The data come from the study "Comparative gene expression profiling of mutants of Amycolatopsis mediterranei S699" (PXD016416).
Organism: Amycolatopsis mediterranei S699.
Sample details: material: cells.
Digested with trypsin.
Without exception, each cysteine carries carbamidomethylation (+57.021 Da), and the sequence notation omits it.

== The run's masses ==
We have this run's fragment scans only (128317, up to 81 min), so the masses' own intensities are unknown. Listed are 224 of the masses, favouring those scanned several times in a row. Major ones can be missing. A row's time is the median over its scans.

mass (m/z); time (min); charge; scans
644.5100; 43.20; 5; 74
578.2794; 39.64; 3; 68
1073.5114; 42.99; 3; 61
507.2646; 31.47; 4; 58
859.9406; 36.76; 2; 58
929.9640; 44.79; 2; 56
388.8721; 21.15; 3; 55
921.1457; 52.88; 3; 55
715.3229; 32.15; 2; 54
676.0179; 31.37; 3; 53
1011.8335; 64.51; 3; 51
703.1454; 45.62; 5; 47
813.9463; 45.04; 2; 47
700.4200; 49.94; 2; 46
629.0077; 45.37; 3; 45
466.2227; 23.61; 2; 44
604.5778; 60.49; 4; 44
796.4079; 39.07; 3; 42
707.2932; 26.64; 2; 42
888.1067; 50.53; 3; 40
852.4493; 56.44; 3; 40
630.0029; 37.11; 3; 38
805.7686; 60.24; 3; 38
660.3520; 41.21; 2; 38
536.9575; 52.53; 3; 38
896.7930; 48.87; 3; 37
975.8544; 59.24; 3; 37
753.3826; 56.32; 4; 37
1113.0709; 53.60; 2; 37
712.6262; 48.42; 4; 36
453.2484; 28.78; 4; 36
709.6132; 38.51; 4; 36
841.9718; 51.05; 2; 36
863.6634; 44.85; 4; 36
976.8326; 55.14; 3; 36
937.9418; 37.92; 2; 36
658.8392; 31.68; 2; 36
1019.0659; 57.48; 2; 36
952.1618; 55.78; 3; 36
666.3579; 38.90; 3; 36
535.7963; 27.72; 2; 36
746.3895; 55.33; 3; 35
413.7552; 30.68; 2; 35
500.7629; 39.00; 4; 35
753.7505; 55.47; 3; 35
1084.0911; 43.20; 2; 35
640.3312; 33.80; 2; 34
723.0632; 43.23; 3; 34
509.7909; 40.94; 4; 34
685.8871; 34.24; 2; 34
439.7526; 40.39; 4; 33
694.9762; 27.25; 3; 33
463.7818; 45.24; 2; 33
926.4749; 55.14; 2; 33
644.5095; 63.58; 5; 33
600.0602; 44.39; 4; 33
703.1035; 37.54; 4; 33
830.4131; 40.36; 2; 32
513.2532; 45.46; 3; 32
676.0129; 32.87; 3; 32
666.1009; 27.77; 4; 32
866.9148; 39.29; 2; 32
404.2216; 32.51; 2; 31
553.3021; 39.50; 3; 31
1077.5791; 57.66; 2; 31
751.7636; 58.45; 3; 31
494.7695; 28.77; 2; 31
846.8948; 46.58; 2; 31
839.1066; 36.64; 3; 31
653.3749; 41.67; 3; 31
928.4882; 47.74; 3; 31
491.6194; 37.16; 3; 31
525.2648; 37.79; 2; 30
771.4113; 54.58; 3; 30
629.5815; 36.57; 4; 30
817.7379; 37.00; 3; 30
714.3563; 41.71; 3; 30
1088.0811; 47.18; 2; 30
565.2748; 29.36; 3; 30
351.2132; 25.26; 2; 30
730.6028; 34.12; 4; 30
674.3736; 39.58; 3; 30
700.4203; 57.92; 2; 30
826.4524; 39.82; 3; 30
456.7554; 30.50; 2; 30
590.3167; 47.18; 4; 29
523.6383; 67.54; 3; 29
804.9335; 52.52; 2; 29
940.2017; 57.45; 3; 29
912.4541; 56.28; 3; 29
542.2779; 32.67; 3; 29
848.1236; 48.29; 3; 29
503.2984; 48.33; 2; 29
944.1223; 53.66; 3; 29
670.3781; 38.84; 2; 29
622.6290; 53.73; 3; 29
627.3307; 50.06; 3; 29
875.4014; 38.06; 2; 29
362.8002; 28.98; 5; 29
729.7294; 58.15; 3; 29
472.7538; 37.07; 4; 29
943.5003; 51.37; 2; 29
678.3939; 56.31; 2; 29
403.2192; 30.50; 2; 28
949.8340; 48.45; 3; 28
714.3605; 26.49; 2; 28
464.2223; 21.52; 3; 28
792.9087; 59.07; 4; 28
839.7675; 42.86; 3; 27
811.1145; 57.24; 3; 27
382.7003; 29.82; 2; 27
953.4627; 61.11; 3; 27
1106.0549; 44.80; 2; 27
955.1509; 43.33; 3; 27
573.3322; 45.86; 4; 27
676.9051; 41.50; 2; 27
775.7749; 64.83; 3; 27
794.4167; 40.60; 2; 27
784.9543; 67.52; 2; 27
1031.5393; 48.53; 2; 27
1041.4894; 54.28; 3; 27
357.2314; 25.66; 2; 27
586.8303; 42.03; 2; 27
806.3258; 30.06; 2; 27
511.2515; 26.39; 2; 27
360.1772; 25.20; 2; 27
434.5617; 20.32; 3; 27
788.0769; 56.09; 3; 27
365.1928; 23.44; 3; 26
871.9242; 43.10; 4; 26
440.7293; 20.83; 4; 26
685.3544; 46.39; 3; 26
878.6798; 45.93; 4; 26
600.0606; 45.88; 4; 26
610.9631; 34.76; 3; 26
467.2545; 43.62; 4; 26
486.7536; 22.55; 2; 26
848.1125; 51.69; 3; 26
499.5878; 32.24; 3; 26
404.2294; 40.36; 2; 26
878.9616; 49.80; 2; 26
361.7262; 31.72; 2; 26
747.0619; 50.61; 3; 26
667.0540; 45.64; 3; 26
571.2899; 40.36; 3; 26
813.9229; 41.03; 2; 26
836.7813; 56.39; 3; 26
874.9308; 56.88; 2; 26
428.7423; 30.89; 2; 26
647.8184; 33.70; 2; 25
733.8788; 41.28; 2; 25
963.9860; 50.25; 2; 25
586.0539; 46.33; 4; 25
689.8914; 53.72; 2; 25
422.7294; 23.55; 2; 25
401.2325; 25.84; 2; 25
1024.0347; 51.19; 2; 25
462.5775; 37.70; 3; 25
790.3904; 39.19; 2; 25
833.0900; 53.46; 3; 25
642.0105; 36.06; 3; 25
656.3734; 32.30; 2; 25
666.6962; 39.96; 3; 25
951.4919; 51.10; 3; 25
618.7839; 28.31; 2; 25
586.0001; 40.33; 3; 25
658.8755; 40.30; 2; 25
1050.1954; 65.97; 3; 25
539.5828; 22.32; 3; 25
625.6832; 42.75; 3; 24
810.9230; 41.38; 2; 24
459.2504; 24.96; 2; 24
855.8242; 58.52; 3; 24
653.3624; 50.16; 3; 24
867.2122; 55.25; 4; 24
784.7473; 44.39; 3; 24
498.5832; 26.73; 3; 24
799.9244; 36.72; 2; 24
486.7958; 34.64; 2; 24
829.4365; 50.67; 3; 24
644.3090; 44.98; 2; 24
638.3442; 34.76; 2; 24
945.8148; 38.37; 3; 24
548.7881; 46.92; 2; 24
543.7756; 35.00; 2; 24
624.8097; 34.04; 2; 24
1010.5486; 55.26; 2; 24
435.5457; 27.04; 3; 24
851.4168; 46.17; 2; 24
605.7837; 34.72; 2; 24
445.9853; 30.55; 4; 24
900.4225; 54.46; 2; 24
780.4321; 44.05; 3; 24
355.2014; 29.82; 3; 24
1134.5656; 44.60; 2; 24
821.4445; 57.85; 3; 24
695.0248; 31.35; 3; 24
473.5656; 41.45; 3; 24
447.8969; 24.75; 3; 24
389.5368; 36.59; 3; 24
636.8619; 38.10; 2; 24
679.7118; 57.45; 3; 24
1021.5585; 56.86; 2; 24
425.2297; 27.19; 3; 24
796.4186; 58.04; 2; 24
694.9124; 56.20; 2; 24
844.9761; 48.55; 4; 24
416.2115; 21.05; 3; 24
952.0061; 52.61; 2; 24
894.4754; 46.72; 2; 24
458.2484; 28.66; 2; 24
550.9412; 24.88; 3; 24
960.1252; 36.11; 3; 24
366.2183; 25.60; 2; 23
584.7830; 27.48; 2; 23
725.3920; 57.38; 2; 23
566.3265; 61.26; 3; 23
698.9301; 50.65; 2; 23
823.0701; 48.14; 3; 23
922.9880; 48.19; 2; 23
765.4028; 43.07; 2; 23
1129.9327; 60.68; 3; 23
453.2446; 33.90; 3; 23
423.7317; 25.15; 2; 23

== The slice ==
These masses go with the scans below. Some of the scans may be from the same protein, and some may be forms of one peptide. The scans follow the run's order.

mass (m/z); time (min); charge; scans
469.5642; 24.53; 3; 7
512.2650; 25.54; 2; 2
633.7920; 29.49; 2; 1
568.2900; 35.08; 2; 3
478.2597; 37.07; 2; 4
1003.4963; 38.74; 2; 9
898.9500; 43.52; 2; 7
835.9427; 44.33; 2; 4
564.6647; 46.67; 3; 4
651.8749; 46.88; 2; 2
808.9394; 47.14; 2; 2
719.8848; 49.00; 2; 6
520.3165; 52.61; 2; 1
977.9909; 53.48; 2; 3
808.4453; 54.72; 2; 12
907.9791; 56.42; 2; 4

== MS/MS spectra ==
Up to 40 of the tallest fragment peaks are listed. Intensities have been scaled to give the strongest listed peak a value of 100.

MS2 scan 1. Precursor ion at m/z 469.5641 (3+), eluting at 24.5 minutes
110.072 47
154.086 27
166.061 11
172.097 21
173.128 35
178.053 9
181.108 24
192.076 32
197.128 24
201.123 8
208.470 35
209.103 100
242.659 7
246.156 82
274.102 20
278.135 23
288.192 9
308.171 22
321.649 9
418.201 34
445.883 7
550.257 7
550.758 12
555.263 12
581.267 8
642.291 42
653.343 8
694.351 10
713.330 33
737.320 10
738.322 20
Suggested sequence: AHVSADLASHGDAR
Confidence: very high
Assigned peaks: {"H immonium": 110.072, "a2": 181.108, "b2": 209.103, "y2": 246.156, "internal-SAD": 274.102, "y5^2": 278.135, "b3": 308.171, "y6^2": 321.649, "y4": 418.201, "y13^3": 445.883, "y11^2": 550.257, "y5": 555.263, "b6": 581.267, "y6": 642.291, "b7": 694.351, "y7": 713.330}

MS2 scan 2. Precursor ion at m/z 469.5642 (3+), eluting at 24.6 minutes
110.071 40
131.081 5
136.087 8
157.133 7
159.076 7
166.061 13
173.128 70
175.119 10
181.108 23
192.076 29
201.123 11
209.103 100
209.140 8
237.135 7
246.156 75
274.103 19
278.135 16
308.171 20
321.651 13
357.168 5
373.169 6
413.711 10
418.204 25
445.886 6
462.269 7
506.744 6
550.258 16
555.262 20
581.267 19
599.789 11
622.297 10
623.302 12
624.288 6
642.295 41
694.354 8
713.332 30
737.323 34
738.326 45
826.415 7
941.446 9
The same precursor as scan 1 and at about the same time. Shared peaks include scan 1's y4, y5, y5^2, y6, y6^2, y7, y11^2 and y13^3.
Suggested sequence: AHVSADLASHGDAR
Confidence: very high
Assigned peaks: {"H immonium": 110.071, "internal-SA-CO": 131.081, "internal-SA": 159.076, "y1": 175.119, "a2": 181.108, "b2": 209.103, "internal-HV-CO": 209.140, "internal-HV": 237.135, "y2": 246.156, "internal-SAD": 274.103, "y5^2": 278.135, "b3": 308.171, "y6^2": 321.651, "y7^2": 357.168, "internal-VSAD": 373.169, "y8^2": 413.711, "y4": 418.204, "y13^3": 445.886, "y10^2": 506.744, "y11^2": 550.258, "y5": 555.262, "b6": 581.267, "y12^2": 599.789, "y6-H2O": 624.288, "y6": 642.295, "b7": 694.354, "y7": 713.332, "y8": 826.415, "y9": 941.446}

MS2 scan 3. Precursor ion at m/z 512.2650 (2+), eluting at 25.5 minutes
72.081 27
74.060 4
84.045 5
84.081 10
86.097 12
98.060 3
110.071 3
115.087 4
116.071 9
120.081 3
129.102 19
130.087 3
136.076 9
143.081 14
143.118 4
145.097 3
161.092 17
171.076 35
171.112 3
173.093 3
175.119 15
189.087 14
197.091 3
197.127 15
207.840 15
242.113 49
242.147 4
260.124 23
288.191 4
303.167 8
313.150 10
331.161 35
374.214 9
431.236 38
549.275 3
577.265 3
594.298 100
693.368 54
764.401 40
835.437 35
Suggested sequence: STAAVYGAGAR
Confidence: very high
Assigned peaks: {"V immonium": 72.081, "T immonium": 74.060, "internal-AA-CO": 115.087, "Y immonium": 136.076, "internal-AA": 143.081, "internal-AV-CO": 143.118, "internal-TA-CO": 145.097, "a2": 161.092, "b2-H2O": 171.076, "internal-AV": 171.112, "internal-TA": 173.093, "y1": 175.119, "b2": 189.087, "b3-H2O": 242.113, "internal-AAV": 242.147, "b3": 260.124, "a4": 303.167, "b4-H2O": 313.150, "b4": 331.161, "y4": 374.214, "y5": 431.236, "y6-NH3": 577.265, "y6": 594.298, "y7": 693.368, "y8": 764.401, "y9": 835.437}

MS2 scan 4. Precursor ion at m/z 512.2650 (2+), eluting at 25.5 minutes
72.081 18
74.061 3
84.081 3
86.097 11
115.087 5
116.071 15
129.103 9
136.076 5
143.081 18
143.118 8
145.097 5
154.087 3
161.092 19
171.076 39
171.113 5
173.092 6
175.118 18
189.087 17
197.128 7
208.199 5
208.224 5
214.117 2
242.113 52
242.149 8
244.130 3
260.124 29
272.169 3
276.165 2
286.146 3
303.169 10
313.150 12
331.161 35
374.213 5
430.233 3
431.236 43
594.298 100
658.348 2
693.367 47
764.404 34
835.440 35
Same precursor as scan 3 and at about the same time. Recurring here: that scan's b4, y1, y4, y5, y6, y7, y8 and y9.
Suggested sequence: STAAVYGAGAR
Confidence: very high
Assigned peaks: {"V immonium": 72.081, "T immonium": 74.061, "internal-AA-CO": 115.087, "Y immonium": 136.076, "internal-AA": 143.081, "internal-AV-CO": 143.118, "internal-TA-CO": 145.097, "a2": 161.092, "b2-H2O": 171.076, "internal-AV": 171.113, "internal-TA": 173.092, "y1": 175.118, "b2": 189.087, "b3-H2O": 242.113, "internal-AAV": 242.149, "internal-TAA": 244.130, "b3": 260.124, "b4-H2O": 313.150, "b4": 331.161, "y4": 374.213, "b5": 430.233, "y5": 431.236, "y6": 594.298, "y7": 693.367, "y8": 764.404, "y9": 835.440}

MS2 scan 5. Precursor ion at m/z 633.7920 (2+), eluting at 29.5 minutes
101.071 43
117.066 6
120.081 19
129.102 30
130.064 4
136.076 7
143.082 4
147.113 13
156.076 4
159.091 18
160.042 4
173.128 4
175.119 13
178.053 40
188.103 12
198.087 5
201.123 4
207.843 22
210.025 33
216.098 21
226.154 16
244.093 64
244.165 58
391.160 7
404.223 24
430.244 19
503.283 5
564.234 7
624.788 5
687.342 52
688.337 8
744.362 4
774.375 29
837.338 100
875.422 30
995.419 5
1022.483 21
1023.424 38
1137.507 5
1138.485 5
Suggested sequence: YREDTGDWPK
Confidence: high
Assigned peaks: {"y1-H2O": 129.102, "Y immonium": 136.076, "y1": 147.113, "W immonium": 159.091, "y2-H2O": 226.154, "y2": 244.165, "y3": 430.244, "b4": 564.234, "prec-H2O^2": 624.788, "b7": 837.338, "a8": 995.419, "b8": 1023.424}

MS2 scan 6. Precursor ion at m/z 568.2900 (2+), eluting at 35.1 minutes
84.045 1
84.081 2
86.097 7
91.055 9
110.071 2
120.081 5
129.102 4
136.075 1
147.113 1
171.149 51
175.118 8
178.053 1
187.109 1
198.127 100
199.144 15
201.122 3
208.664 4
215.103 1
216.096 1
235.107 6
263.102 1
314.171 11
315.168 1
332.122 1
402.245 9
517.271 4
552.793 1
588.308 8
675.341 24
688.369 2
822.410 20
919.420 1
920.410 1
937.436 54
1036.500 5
Suggested sequence: VVDFSADQVR
Confidence: very high
Assigned peaks: {"Q-NH3 immonium": 84.045, "F immonium": 120.081, "a2": 171.149, "y1": 175.118, "internal-VD-CO": 187.109, "b2": 199.144, "internal-VD": 215.103, "internal-FS": 235.107, "internal-DF": 263.102, "b3": 314.171, "y3": 402.245, "y4": 517.271, "y5": 588.308, "y6": 675.341, "y7": 822.410, "y8-H2O": 919.420, "y8-NH3": 920.410, "y8": 937.436, "y9": 1036.500}

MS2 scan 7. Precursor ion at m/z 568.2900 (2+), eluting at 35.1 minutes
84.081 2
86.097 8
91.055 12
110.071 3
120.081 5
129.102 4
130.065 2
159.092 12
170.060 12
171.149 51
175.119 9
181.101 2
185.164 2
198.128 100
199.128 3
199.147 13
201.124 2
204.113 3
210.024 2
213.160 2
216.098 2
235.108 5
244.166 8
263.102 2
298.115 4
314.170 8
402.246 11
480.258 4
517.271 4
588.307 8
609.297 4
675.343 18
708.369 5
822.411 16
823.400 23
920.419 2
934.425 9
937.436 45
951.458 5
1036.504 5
Same precursor as scan 6 and at about the same time. The peaks in common include that scan's y1, y3, y4, y5, y6, y7, y8 and y9.
Suggested sequence: VVDFSADQVR
Confidence: very high
Assigned peaks: {"F immonium": 120.081, "a2": 171.149, "y1": 175.119, "b2": 199.147, "internal-FS": 235.108, "internal-DF": 263.102, "b3": 314.170, "y3": 402.246, "y4": 517.271, "y5": 588.307, "y6": 675.343, "y7": 822.411, "y8": 937.436, "y9": 1036.504}
Another precursor seems to contribute: WQDVEAAYR (2+), giving y4 480.258, y5 609.297, y6 708.369, y8 951.458

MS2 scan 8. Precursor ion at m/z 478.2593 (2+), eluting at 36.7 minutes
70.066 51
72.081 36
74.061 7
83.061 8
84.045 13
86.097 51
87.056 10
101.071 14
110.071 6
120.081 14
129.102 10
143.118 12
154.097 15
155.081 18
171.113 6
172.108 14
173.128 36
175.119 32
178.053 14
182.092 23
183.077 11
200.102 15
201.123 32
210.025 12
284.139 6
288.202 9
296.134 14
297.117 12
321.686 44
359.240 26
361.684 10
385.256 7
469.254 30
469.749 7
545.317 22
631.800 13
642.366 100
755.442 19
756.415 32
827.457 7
Suggested sequence: QANPWALR
Confidence: very high
Assigned peaks: {"P immonium": 70.066, "Q-NH3 immonium": 84.045, "L/I immonium": 86.097, "N immonium": 87.056, "a1": 101.071, "a2": 172.108, "y1": 175.119, "b2-H2O": 182.092, "b2-NH3": 183.077, "b2": 200.102, "internal-PW": 284.139, "y2": 288.202, "b3-H2O": 296.134, "b3-NH3": 297.117, "y5^2": 321.686, "y3": 359.240, "prec-H2O^2": 469.254, "prec-NH3^2": 469.749, "y4": 545.317, "y5": 642.366, "y6": 756.415, "y7": 827.457}

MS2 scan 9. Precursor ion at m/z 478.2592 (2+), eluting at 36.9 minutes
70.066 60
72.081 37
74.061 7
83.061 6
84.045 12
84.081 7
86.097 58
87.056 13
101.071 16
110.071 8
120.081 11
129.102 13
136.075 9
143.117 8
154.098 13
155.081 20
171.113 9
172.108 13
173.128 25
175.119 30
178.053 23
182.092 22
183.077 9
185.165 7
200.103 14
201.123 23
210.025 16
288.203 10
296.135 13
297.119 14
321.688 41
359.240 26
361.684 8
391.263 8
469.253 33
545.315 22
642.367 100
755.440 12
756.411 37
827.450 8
Same precursor as scan 8 and at about the same time. The peaks in common include scan 8's y1, y2, y3, y4, y5, y5^2, y6 and y7.
Suggested sequence: QANPWALR
Confidence: very high
Assigned peaks: {"P immonium": 70.066, "Q-NH3 immonium": 84.045, "L/I immonium": 86.097, "N immonium": 87.056, "a1": 101.071, "a2": 172.108, "y1": 175.119, "b2-H2O": 182.092, "b2-NH3": 183.077, "b2": 200.103, "y2": 288.203, "b3-H2O": 296.135, "b3-NH3": 297.119, "y5^2": 321.688, "y3": 359.240, "prec-H2O^2": 469.253, "y4": 545.315, "y5": 642.367, "y6": 756.411, "y7": 827.450}

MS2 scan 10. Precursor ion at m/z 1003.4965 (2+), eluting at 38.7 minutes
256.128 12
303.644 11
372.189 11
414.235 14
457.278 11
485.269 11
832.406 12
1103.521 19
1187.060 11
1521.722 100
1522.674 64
Suggested sequence: ALTGAAPASYVGDSTSPDAVR
Confidence: low
Assigned peaks: {"internal-PAS": 256.128, "b5": 414.235, "a6": 457.278, "b6": 485.269, "y8": 832.406, "y11": 1103.521, "y15": 1521.722}

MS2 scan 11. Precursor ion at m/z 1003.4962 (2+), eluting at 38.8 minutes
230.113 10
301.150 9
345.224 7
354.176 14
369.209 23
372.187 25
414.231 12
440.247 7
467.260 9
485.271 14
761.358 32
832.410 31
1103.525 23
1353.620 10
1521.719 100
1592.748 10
Suggested sequence: ALTGAAPASYVGDSTSPDAVR
Confidence: high
Assigned peaks: {"internal-TGA": 230.113, "internal-TGAA": 301.150, "y3": 345.224, "b5": 414.231, "b6-H2O": 467.260, "b6": 485.271, "y15^2": 761.358, "y8": 832.410, "y11": 1103.525, "y13": 1353.620, "y15": 1521.719, "y16": 1592.748}

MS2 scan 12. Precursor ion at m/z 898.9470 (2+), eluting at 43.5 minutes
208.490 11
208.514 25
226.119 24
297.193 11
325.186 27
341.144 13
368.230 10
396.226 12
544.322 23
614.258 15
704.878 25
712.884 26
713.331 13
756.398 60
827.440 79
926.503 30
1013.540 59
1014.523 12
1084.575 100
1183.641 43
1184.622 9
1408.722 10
Suggested sequence: SWDPGAVASVAPDAQVAR
Confidence: high
Assigned peaks: {"internal-PGA": 226.119, "internal-PGAV": 325.186, "internal-DPGA": 341.144, "internal-PGAVA": 396.226, "y5": 544.322, "b6": 614.258, "y15^2": 704.878, "b7": 713.331, "y7": 756.398, "y8": 827.440, "y9": 926.503, "y10": 1013.540, "y11": 1084.575, "y12": 1183.641}

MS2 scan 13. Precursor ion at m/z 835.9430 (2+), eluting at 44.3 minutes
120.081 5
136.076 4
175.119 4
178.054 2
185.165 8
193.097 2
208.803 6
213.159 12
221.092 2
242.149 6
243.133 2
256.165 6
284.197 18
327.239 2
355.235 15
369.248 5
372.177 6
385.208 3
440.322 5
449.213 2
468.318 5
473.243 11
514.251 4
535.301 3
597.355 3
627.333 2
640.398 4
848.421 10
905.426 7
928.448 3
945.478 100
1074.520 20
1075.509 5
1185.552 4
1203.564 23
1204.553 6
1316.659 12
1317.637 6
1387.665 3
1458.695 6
Suggested sequence: LVAALEEPPSENFVR
Confidence: very high
Assigned peaks: {"F immonium": 120.081, "y1": 175.119, "a2": 185.165, "b2": 213.159, "internal-VAA": 242.149, "internal-LE": 243.133, "internal-AAL": 256.165, "b3": 284.197, "a4": 327.239, "b4": 355.235, "internal-LEE": 372.177, "internal-AALE": 385.208, "a5": 440.322, "b5": 468.318, "y8^2": 473.243, "y4": 535.301, "b6": 597.355, "y7": 848.421, "y8-NH3": 928.448, "y8": 945.478, "y9": 1074.520, "y10-H2O": 1185.552, "y10": 1203.564, "y11": 1316.659, "y12": 1387.665, "y13": 1458.695}

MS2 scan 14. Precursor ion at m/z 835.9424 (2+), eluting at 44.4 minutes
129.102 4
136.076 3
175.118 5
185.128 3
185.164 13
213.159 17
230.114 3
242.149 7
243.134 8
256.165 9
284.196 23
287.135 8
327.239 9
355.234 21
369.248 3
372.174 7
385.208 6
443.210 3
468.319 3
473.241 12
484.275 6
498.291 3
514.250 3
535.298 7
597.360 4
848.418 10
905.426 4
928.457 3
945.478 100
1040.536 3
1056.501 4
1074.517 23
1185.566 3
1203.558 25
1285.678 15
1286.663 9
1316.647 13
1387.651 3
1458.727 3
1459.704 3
The same precursor as scan 13 and at about the same time. Shared peaks include that scan's y4, y7, y8, y8^2, y9, y10, y11 and y13.
Suggested sequence: LVAALEEPPSENFVR
Confidence: very high
Assigned peaks: {"y1": 175.118, "internal-AL": 185.128, "a2": 185.164, "b2": 213.159, "internal-VAA": 242.149, "internal-LE": 243.134, "internal-AAL": 256.165, "b3": 284.196, "a4": 327.239, "b4": 355.234, "internal-LEE": 372.174, "internal-AALE": 385.208, "internal-ALEE": 443.210, "b5": 468.319, "y8^2": 473.241, "y4": 535.298, "b6": 597.360, "y7": 848.418, "y8-NH3": 928.457, "y8": 945.478, "y9-H2O": 1056.501, "y9": 1074.517, "y10": 1203.558, "y11": 1316.647, "y13": 1458.727}

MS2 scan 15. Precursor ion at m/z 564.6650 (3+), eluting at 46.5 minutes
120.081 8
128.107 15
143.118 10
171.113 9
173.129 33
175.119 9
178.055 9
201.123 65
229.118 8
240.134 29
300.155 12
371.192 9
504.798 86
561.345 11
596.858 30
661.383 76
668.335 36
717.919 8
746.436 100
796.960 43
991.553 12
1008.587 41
Suggested sequence: VTGIEAIPLAELGRPR
Confidence: very high
Assigned peaks: {"internal-GI-CO": 143.118, "internal-GI": 171.113, "a2": 173.129, "y1": 175.119, "b2": 201.123, "b3-H2O": 240.134, "internal-GIE": 300.155, "internal-GIEA": 371.192, "y9^2": 504.798, "y10^2": 561.345, "y11^2": 596.858, "y12^2": 661.383, "y13^2": 717.919, "y14^2": 746.436, "y15^2": 796.960, "y9-NH3": 991.553, "y9": 1008.587}

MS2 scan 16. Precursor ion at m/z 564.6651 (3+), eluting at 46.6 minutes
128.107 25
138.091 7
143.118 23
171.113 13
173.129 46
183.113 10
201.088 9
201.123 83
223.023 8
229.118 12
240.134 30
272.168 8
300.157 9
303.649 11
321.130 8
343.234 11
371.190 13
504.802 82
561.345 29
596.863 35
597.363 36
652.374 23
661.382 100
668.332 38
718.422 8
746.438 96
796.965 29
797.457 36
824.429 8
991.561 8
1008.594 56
The same precursor as scan 15 and at about the same time. Recurring here: that scan's b2, y9, y9^2, y10^2, y11^2, y12^2, y14^2 and y15^2.
Suggested sequence: VTGIEAIPLAELGRPR
Confidence: high
Assigned peaks: {"internal-GI-CO": 143.118, "internal-GI": 171.113, "a2": 173.129, "b2-H2O": 183.113, "internal-EA": 201.088, "b2": 201.123, "b3-H2O": 240.134, "y2": 272.168, "internal-GIE": 300.157, "internal-GIEA": 371.190, "y9^2": 504.802, "y10^2": 561.345, "y11^2": 596.863, "y11^2 M+1": 597.363, "y12-H2O^2": 652.374, "y12^2": 661.382, "y14^2": 746.438, "y15^2": 796.965, "y9-NH3": 991.561, "y9": 1008.594}

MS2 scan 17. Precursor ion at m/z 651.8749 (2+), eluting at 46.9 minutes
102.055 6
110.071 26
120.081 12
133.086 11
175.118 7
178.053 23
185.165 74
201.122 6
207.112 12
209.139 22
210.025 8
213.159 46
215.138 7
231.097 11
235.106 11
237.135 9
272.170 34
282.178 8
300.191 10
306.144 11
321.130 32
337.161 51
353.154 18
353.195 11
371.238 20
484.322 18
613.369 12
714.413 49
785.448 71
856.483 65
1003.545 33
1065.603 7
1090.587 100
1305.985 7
Suggested sequence: VLSFAATEIVPR
Confidence: very high
Assigned peaks: {"E immonium": 102.055, "F immonium": 120.081, "y1": 175.118, "a2": 185.165, "internal-LS": 201.122, "internal-SF-CO": 207.112, "b2": 213.159, "internal-TE": 231.097, "internal-SF": 235.106, "y2": 272.170, "b3-H2O": 282.178, "b3": 300.191, "internal-SFA": 306.144, "y3": 371.238, "y4": 484.322, "y5": 613.369, "y6": 714.413, "y7": 785.448, "y8": 856.483, "y9": 1003.545, "y10": 1090.587}

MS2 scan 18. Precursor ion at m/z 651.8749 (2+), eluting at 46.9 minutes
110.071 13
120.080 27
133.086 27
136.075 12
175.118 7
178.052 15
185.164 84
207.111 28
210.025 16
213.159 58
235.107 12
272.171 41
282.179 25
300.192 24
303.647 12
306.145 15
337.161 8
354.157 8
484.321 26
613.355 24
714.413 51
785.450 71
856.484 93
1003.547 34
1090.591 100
Same precursor as scan 17 and at about the same time. Shared peaks include that scan's y1, y2, y4, y6, y7, y8, y9 and y10.
Suggested sequence: VLSFAATEIVPR
Confidence: very high
Assigned peaks: {"F immonium": 120.080, "y1": 175.118, "a2": 185.164, "internal-SF-CO": 207.111, "b2": 213.159, "internal-SF": 235.107, "y2": 272.171, "b3-H2O": 282.179, "b3": 300.192, "internal-SFA": 306.145, "y4": 484.321, "y6": 714.413, "y7": 785.450, "y8": 856.484, "y9": 1003.547, "y10": 1090.591}

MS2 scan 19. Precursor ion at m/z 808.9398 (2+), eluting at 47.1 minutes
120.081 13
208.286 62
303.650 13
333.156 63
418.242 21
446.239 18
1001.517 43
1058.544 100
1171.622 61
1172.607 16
Suggested sequence: FANIIGPETDTVLAR
Confidence: high
Assigned peaks: {"F immonium": 120.081, "b3": 333.156, "a4": 418.242, "b4": 446.239, "y9": 1001.517, "y10": 1058.544, "y11": 1171.622}

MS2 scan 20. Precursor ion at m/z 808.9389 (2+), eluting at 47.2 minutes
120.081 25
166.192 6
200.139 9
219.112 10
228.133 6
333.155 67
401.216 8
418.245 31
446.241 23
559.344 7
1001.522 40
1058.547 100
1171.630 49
The same precursor as scan 19 and at about the same time. Recurring here: that scan's b3, b4, y9, y10 and y11.
Suggested sequence: FANIIGPETDTVLAR
Confidence: high
Assigned peaks: {"F immonium": 120.081, "internal-NI-CO": 200.139, "b2": 219.112, "internal-NI": 228.133, "b3": 333.155, "a4": 418.245, "b4": 446.241, "y9": 1001.522, "y10": 1058.547, "y11": 1171.630}

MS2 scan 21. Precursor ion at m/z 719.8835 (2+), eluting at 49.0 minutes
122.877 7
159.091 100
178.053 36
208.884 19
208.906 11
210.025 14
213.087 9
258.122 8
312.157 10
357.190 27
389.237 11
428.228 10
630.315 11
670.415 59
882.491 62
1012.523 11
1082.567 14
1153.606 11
Suggested sequence: GLWAEPDPALLEK
Confidence: high
Assigned peaks: {"W immonium": 159.091, "internal-PD": 213.087, "internal-WA": 258.122, "b3": 357.190, "y3": 389.237, "b4": 428.228, "y6": 670.415, "y8": 882.491, "y10": 1082.567}

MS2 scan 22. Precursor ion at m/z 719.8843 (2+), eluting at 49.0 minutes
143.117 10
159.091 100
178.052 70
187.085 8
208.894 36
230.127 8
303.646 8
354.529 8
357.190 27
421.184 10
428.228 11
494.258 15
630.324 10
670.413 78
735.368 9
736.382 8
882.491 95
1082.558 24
The same precursor as scan 21 and at about the same time. Recurring here: scan 21's b3, b4, y6, y8 and y10.
Suggested sequence: GLWAEPDPALLEK
Confidence: high
Assigned peaks: {"a2": 143.117, "W immonium": 159.091, "b3": 357.190, "b4": 428.228, "internal-PDPAL": 494.258, "y6": 670.413, "y8": 882.491, "y10": 1082.558}

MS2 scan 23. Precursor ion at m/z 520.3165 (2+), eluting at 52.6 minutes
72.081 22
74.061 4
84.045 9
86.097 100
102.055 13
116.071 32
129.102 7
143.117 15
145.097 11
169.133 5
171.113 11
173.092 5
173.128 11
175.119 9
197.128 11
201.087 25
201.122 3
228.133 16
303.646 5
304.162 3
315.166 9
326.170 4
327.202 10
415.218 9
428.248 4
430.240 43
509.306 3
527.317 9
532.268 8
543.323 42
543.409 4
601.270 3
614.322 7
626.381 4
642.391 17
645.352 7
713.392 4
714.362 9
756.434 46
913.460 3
Suggested sequence: GLINVLPTGR
Confidence: very high
Assigned peaks: {"V immonium": 72.081, "T immonium": 74.061, "L/I immonium": 86.097, "a2": 143.117, "b2": 171.113, "y1": 175.119, "internal-IN": 228.133, "internal-INV": 327.202, "y4": 430.240, "y5": 543.323, "y6": 642.391, "y7": 756.434}
Another precursor seems to contribute: TVNIVVPVEA (2+), giving b2 201.122, b3 315.166, y4 415.218, b4 428.248, b5 527.317

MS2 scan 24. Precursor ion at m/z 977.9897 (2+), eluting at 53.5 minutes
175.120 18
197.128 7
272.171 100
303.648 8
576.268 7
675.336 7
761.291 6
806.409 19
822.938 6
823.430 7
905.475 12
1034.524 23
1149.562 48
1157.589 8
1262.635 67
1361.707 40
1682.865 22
Suggested sequence: LTESYVLDEVNQEFLR
Confidence: high
Assigned peaks: {"y1": 175.120, "b2-H2O": 197.128, "b5-H2O": 576.268, "b6-H2O": 675.336, "y6": 806.409, "y7": 905.475, "y8": 1034.524, "b10": 1149.562, "y10": 1262.635, "y11": 1361.707}

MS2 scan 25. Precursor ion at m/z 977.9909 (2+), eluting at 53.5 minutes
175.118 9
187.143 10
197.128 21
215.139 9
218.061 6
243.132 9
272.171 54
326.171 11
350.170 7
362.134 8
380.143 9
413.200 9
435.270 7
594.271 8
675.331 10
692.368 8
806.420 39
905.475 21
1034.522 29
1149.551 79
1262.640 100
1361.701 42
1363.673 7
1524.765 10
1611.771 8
The same precursor as scan 24 and at about the same time. The peaks in common include that scan's b10, y1, y7, y8, y10 and y11.
Suggested sequence: LTESYVLDEVNQEFLR
Confidence: very high
Assigned peaks: {"y1": 175.118, "a2": 187.143, "b2-H2O": 197.128, "b2": 215.139, "b3-H2O": 326.171, "internal-SYV": 350.170, "internal-ESY-H2O": 362.134, "internal-ESY": 380.143, "b4-H2O": 413.200, "y3": 435.270, "b5": 594.271, "b6-H2O": 675.331, "y5": 692.368, "b7": 806.420, "y7": 905.475, "y8": 1034.522, "b10": 1149.551, "y10": 1262.640, "y11": 1361.701, "y12": 1524.765, "y13": 1611.771}

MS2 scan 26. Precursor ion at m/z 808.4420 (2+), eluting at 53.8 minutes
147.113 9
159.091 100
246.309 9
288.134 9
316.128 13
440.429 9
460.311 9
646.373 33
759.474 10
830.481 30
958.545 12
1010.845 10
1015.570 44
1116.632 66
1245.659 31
Suggested sequence: LAWETGQALADSLLK
Confidence: very high
Assigned peaks: {"y1": 147.113, "W immonium": 159.091, "internal-WE-CO": 288.134, "internal-WE": 316.128, "y4": 460.311, "y6": 646.373, "y7": 759.474, "y9": 958.545, "y10": 1015.570, "y11": 1116.632, "y12": 1245.659}

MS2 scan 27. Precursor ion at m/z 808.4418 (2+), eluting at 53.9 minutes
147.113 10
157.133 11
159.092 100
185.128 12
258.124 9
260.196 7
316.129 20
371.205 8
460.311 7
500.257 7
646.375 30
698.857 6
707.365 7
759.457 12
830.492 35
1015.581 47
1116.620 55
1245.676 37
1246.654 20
Same precursor as scan 26 and at about the same time. Shared peaks include scan 26's y1, y4, y6, y7, y10, y11 and y12.
Suggested sequence: LAWETGQALADSLLK
Confidence: very high
Assigned peaks: {"y1": 147.113, "a2": 157.133, "W immonium": 159.092, "b2": 185.128, "internal-AW": 258.124, "y2": 260.196, "internal-WE": 316.129, "b3": 371.205, "y4": 460.311, "y6": 646.375, "y13-H2O^2": 707.365, "y7": 759.457, "y8": 830.492, "y10": 1015.581, "y11": 1116.620, "y12": 1245.676}

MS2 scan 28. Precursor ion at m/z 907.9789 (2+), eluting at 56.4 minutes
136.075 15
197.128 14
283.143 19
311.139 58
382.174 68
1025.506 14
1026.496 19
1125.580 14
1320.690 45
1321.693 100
Suggested sequence: YFALPVVPTVFGYDAR
Confidence: high
Assigned peaks: {"Y immonium": 136.075, "internal-PV": 197.128, "a2": 283.143, "b2": 311.139, "b3": 382.174, "y9": 1025.506, "y12": 1320.690}

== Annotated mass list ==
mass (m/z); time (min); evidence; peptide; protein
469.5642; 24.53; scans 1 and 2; AHVSADLASHGDAR; cobN
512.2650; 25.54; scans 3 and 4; STAAVYGAGAR; UDP-glucose 4-epimerase (A0A9R0NQW5)
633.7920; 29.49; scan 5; YREDTGDWPK; cobN
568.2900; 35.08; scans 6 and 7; VVDFSADQVR; UDP-glucose 4-epimerase (A0A9R0NQW5)
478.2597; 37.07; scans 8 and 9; QANPWALR; cobN
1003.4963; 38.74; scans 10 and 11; ALTGAAPASYVGDSTSPDAVR; cobN
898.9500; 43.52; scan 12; SWDPGAVASVAPDAQVAR; cobN
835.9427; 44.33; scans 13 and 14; LVAALEEPPSENFVR; cobN
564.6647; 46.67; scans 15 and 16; VTGIEAIPLAELGRPR; cobN
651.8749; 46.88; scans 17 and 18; VLSFAATEIVPR; cobN
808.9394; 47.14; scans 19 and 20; FANIIGPETDTVLAR; UDP-glucose 4-epimerase (A0A9R0NQW5)
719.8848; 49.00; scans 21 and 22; GLWAEPDPALLEK; cobN
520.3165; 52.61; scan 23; GLINVLPTGR; cobN
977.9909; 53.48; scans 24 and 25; LTESYVLDEVNQEFLR; cobN
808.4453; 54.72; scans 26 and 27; LAWETGQALADSLLK; cobN
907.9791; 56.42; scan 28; YFALPVVPTVFGYDAR; UDP-glucose 4-epimerase (A0A9R0NQW5)

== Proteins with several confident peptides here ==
- Scans 1, 2, 5, 8, 9, 11, 12, 13, 14, 15, 16, 17, 18, 21, 22, 23, 24, 25, 26 and 27: 12 peptides of Cobaltochelatase subunit CobN (cobN, A0A9R0P3W8). These scans cover residues 727-756, 787-796, 810-824, 826-835, 874-889, 917-945, 1043-1063, 1124-1147 and 1160-1172 of its 1187 residues. Scan 10 may belong here too.
- Scans 3, 4, 6, 7, 19, 20 and 28: 4 peptides of UDP-glucose 4-epimerase (RAM_02405, A0A9R0NQW5). These scans cover residues 121-131, 178-208 and 274-283 of its 347 residues.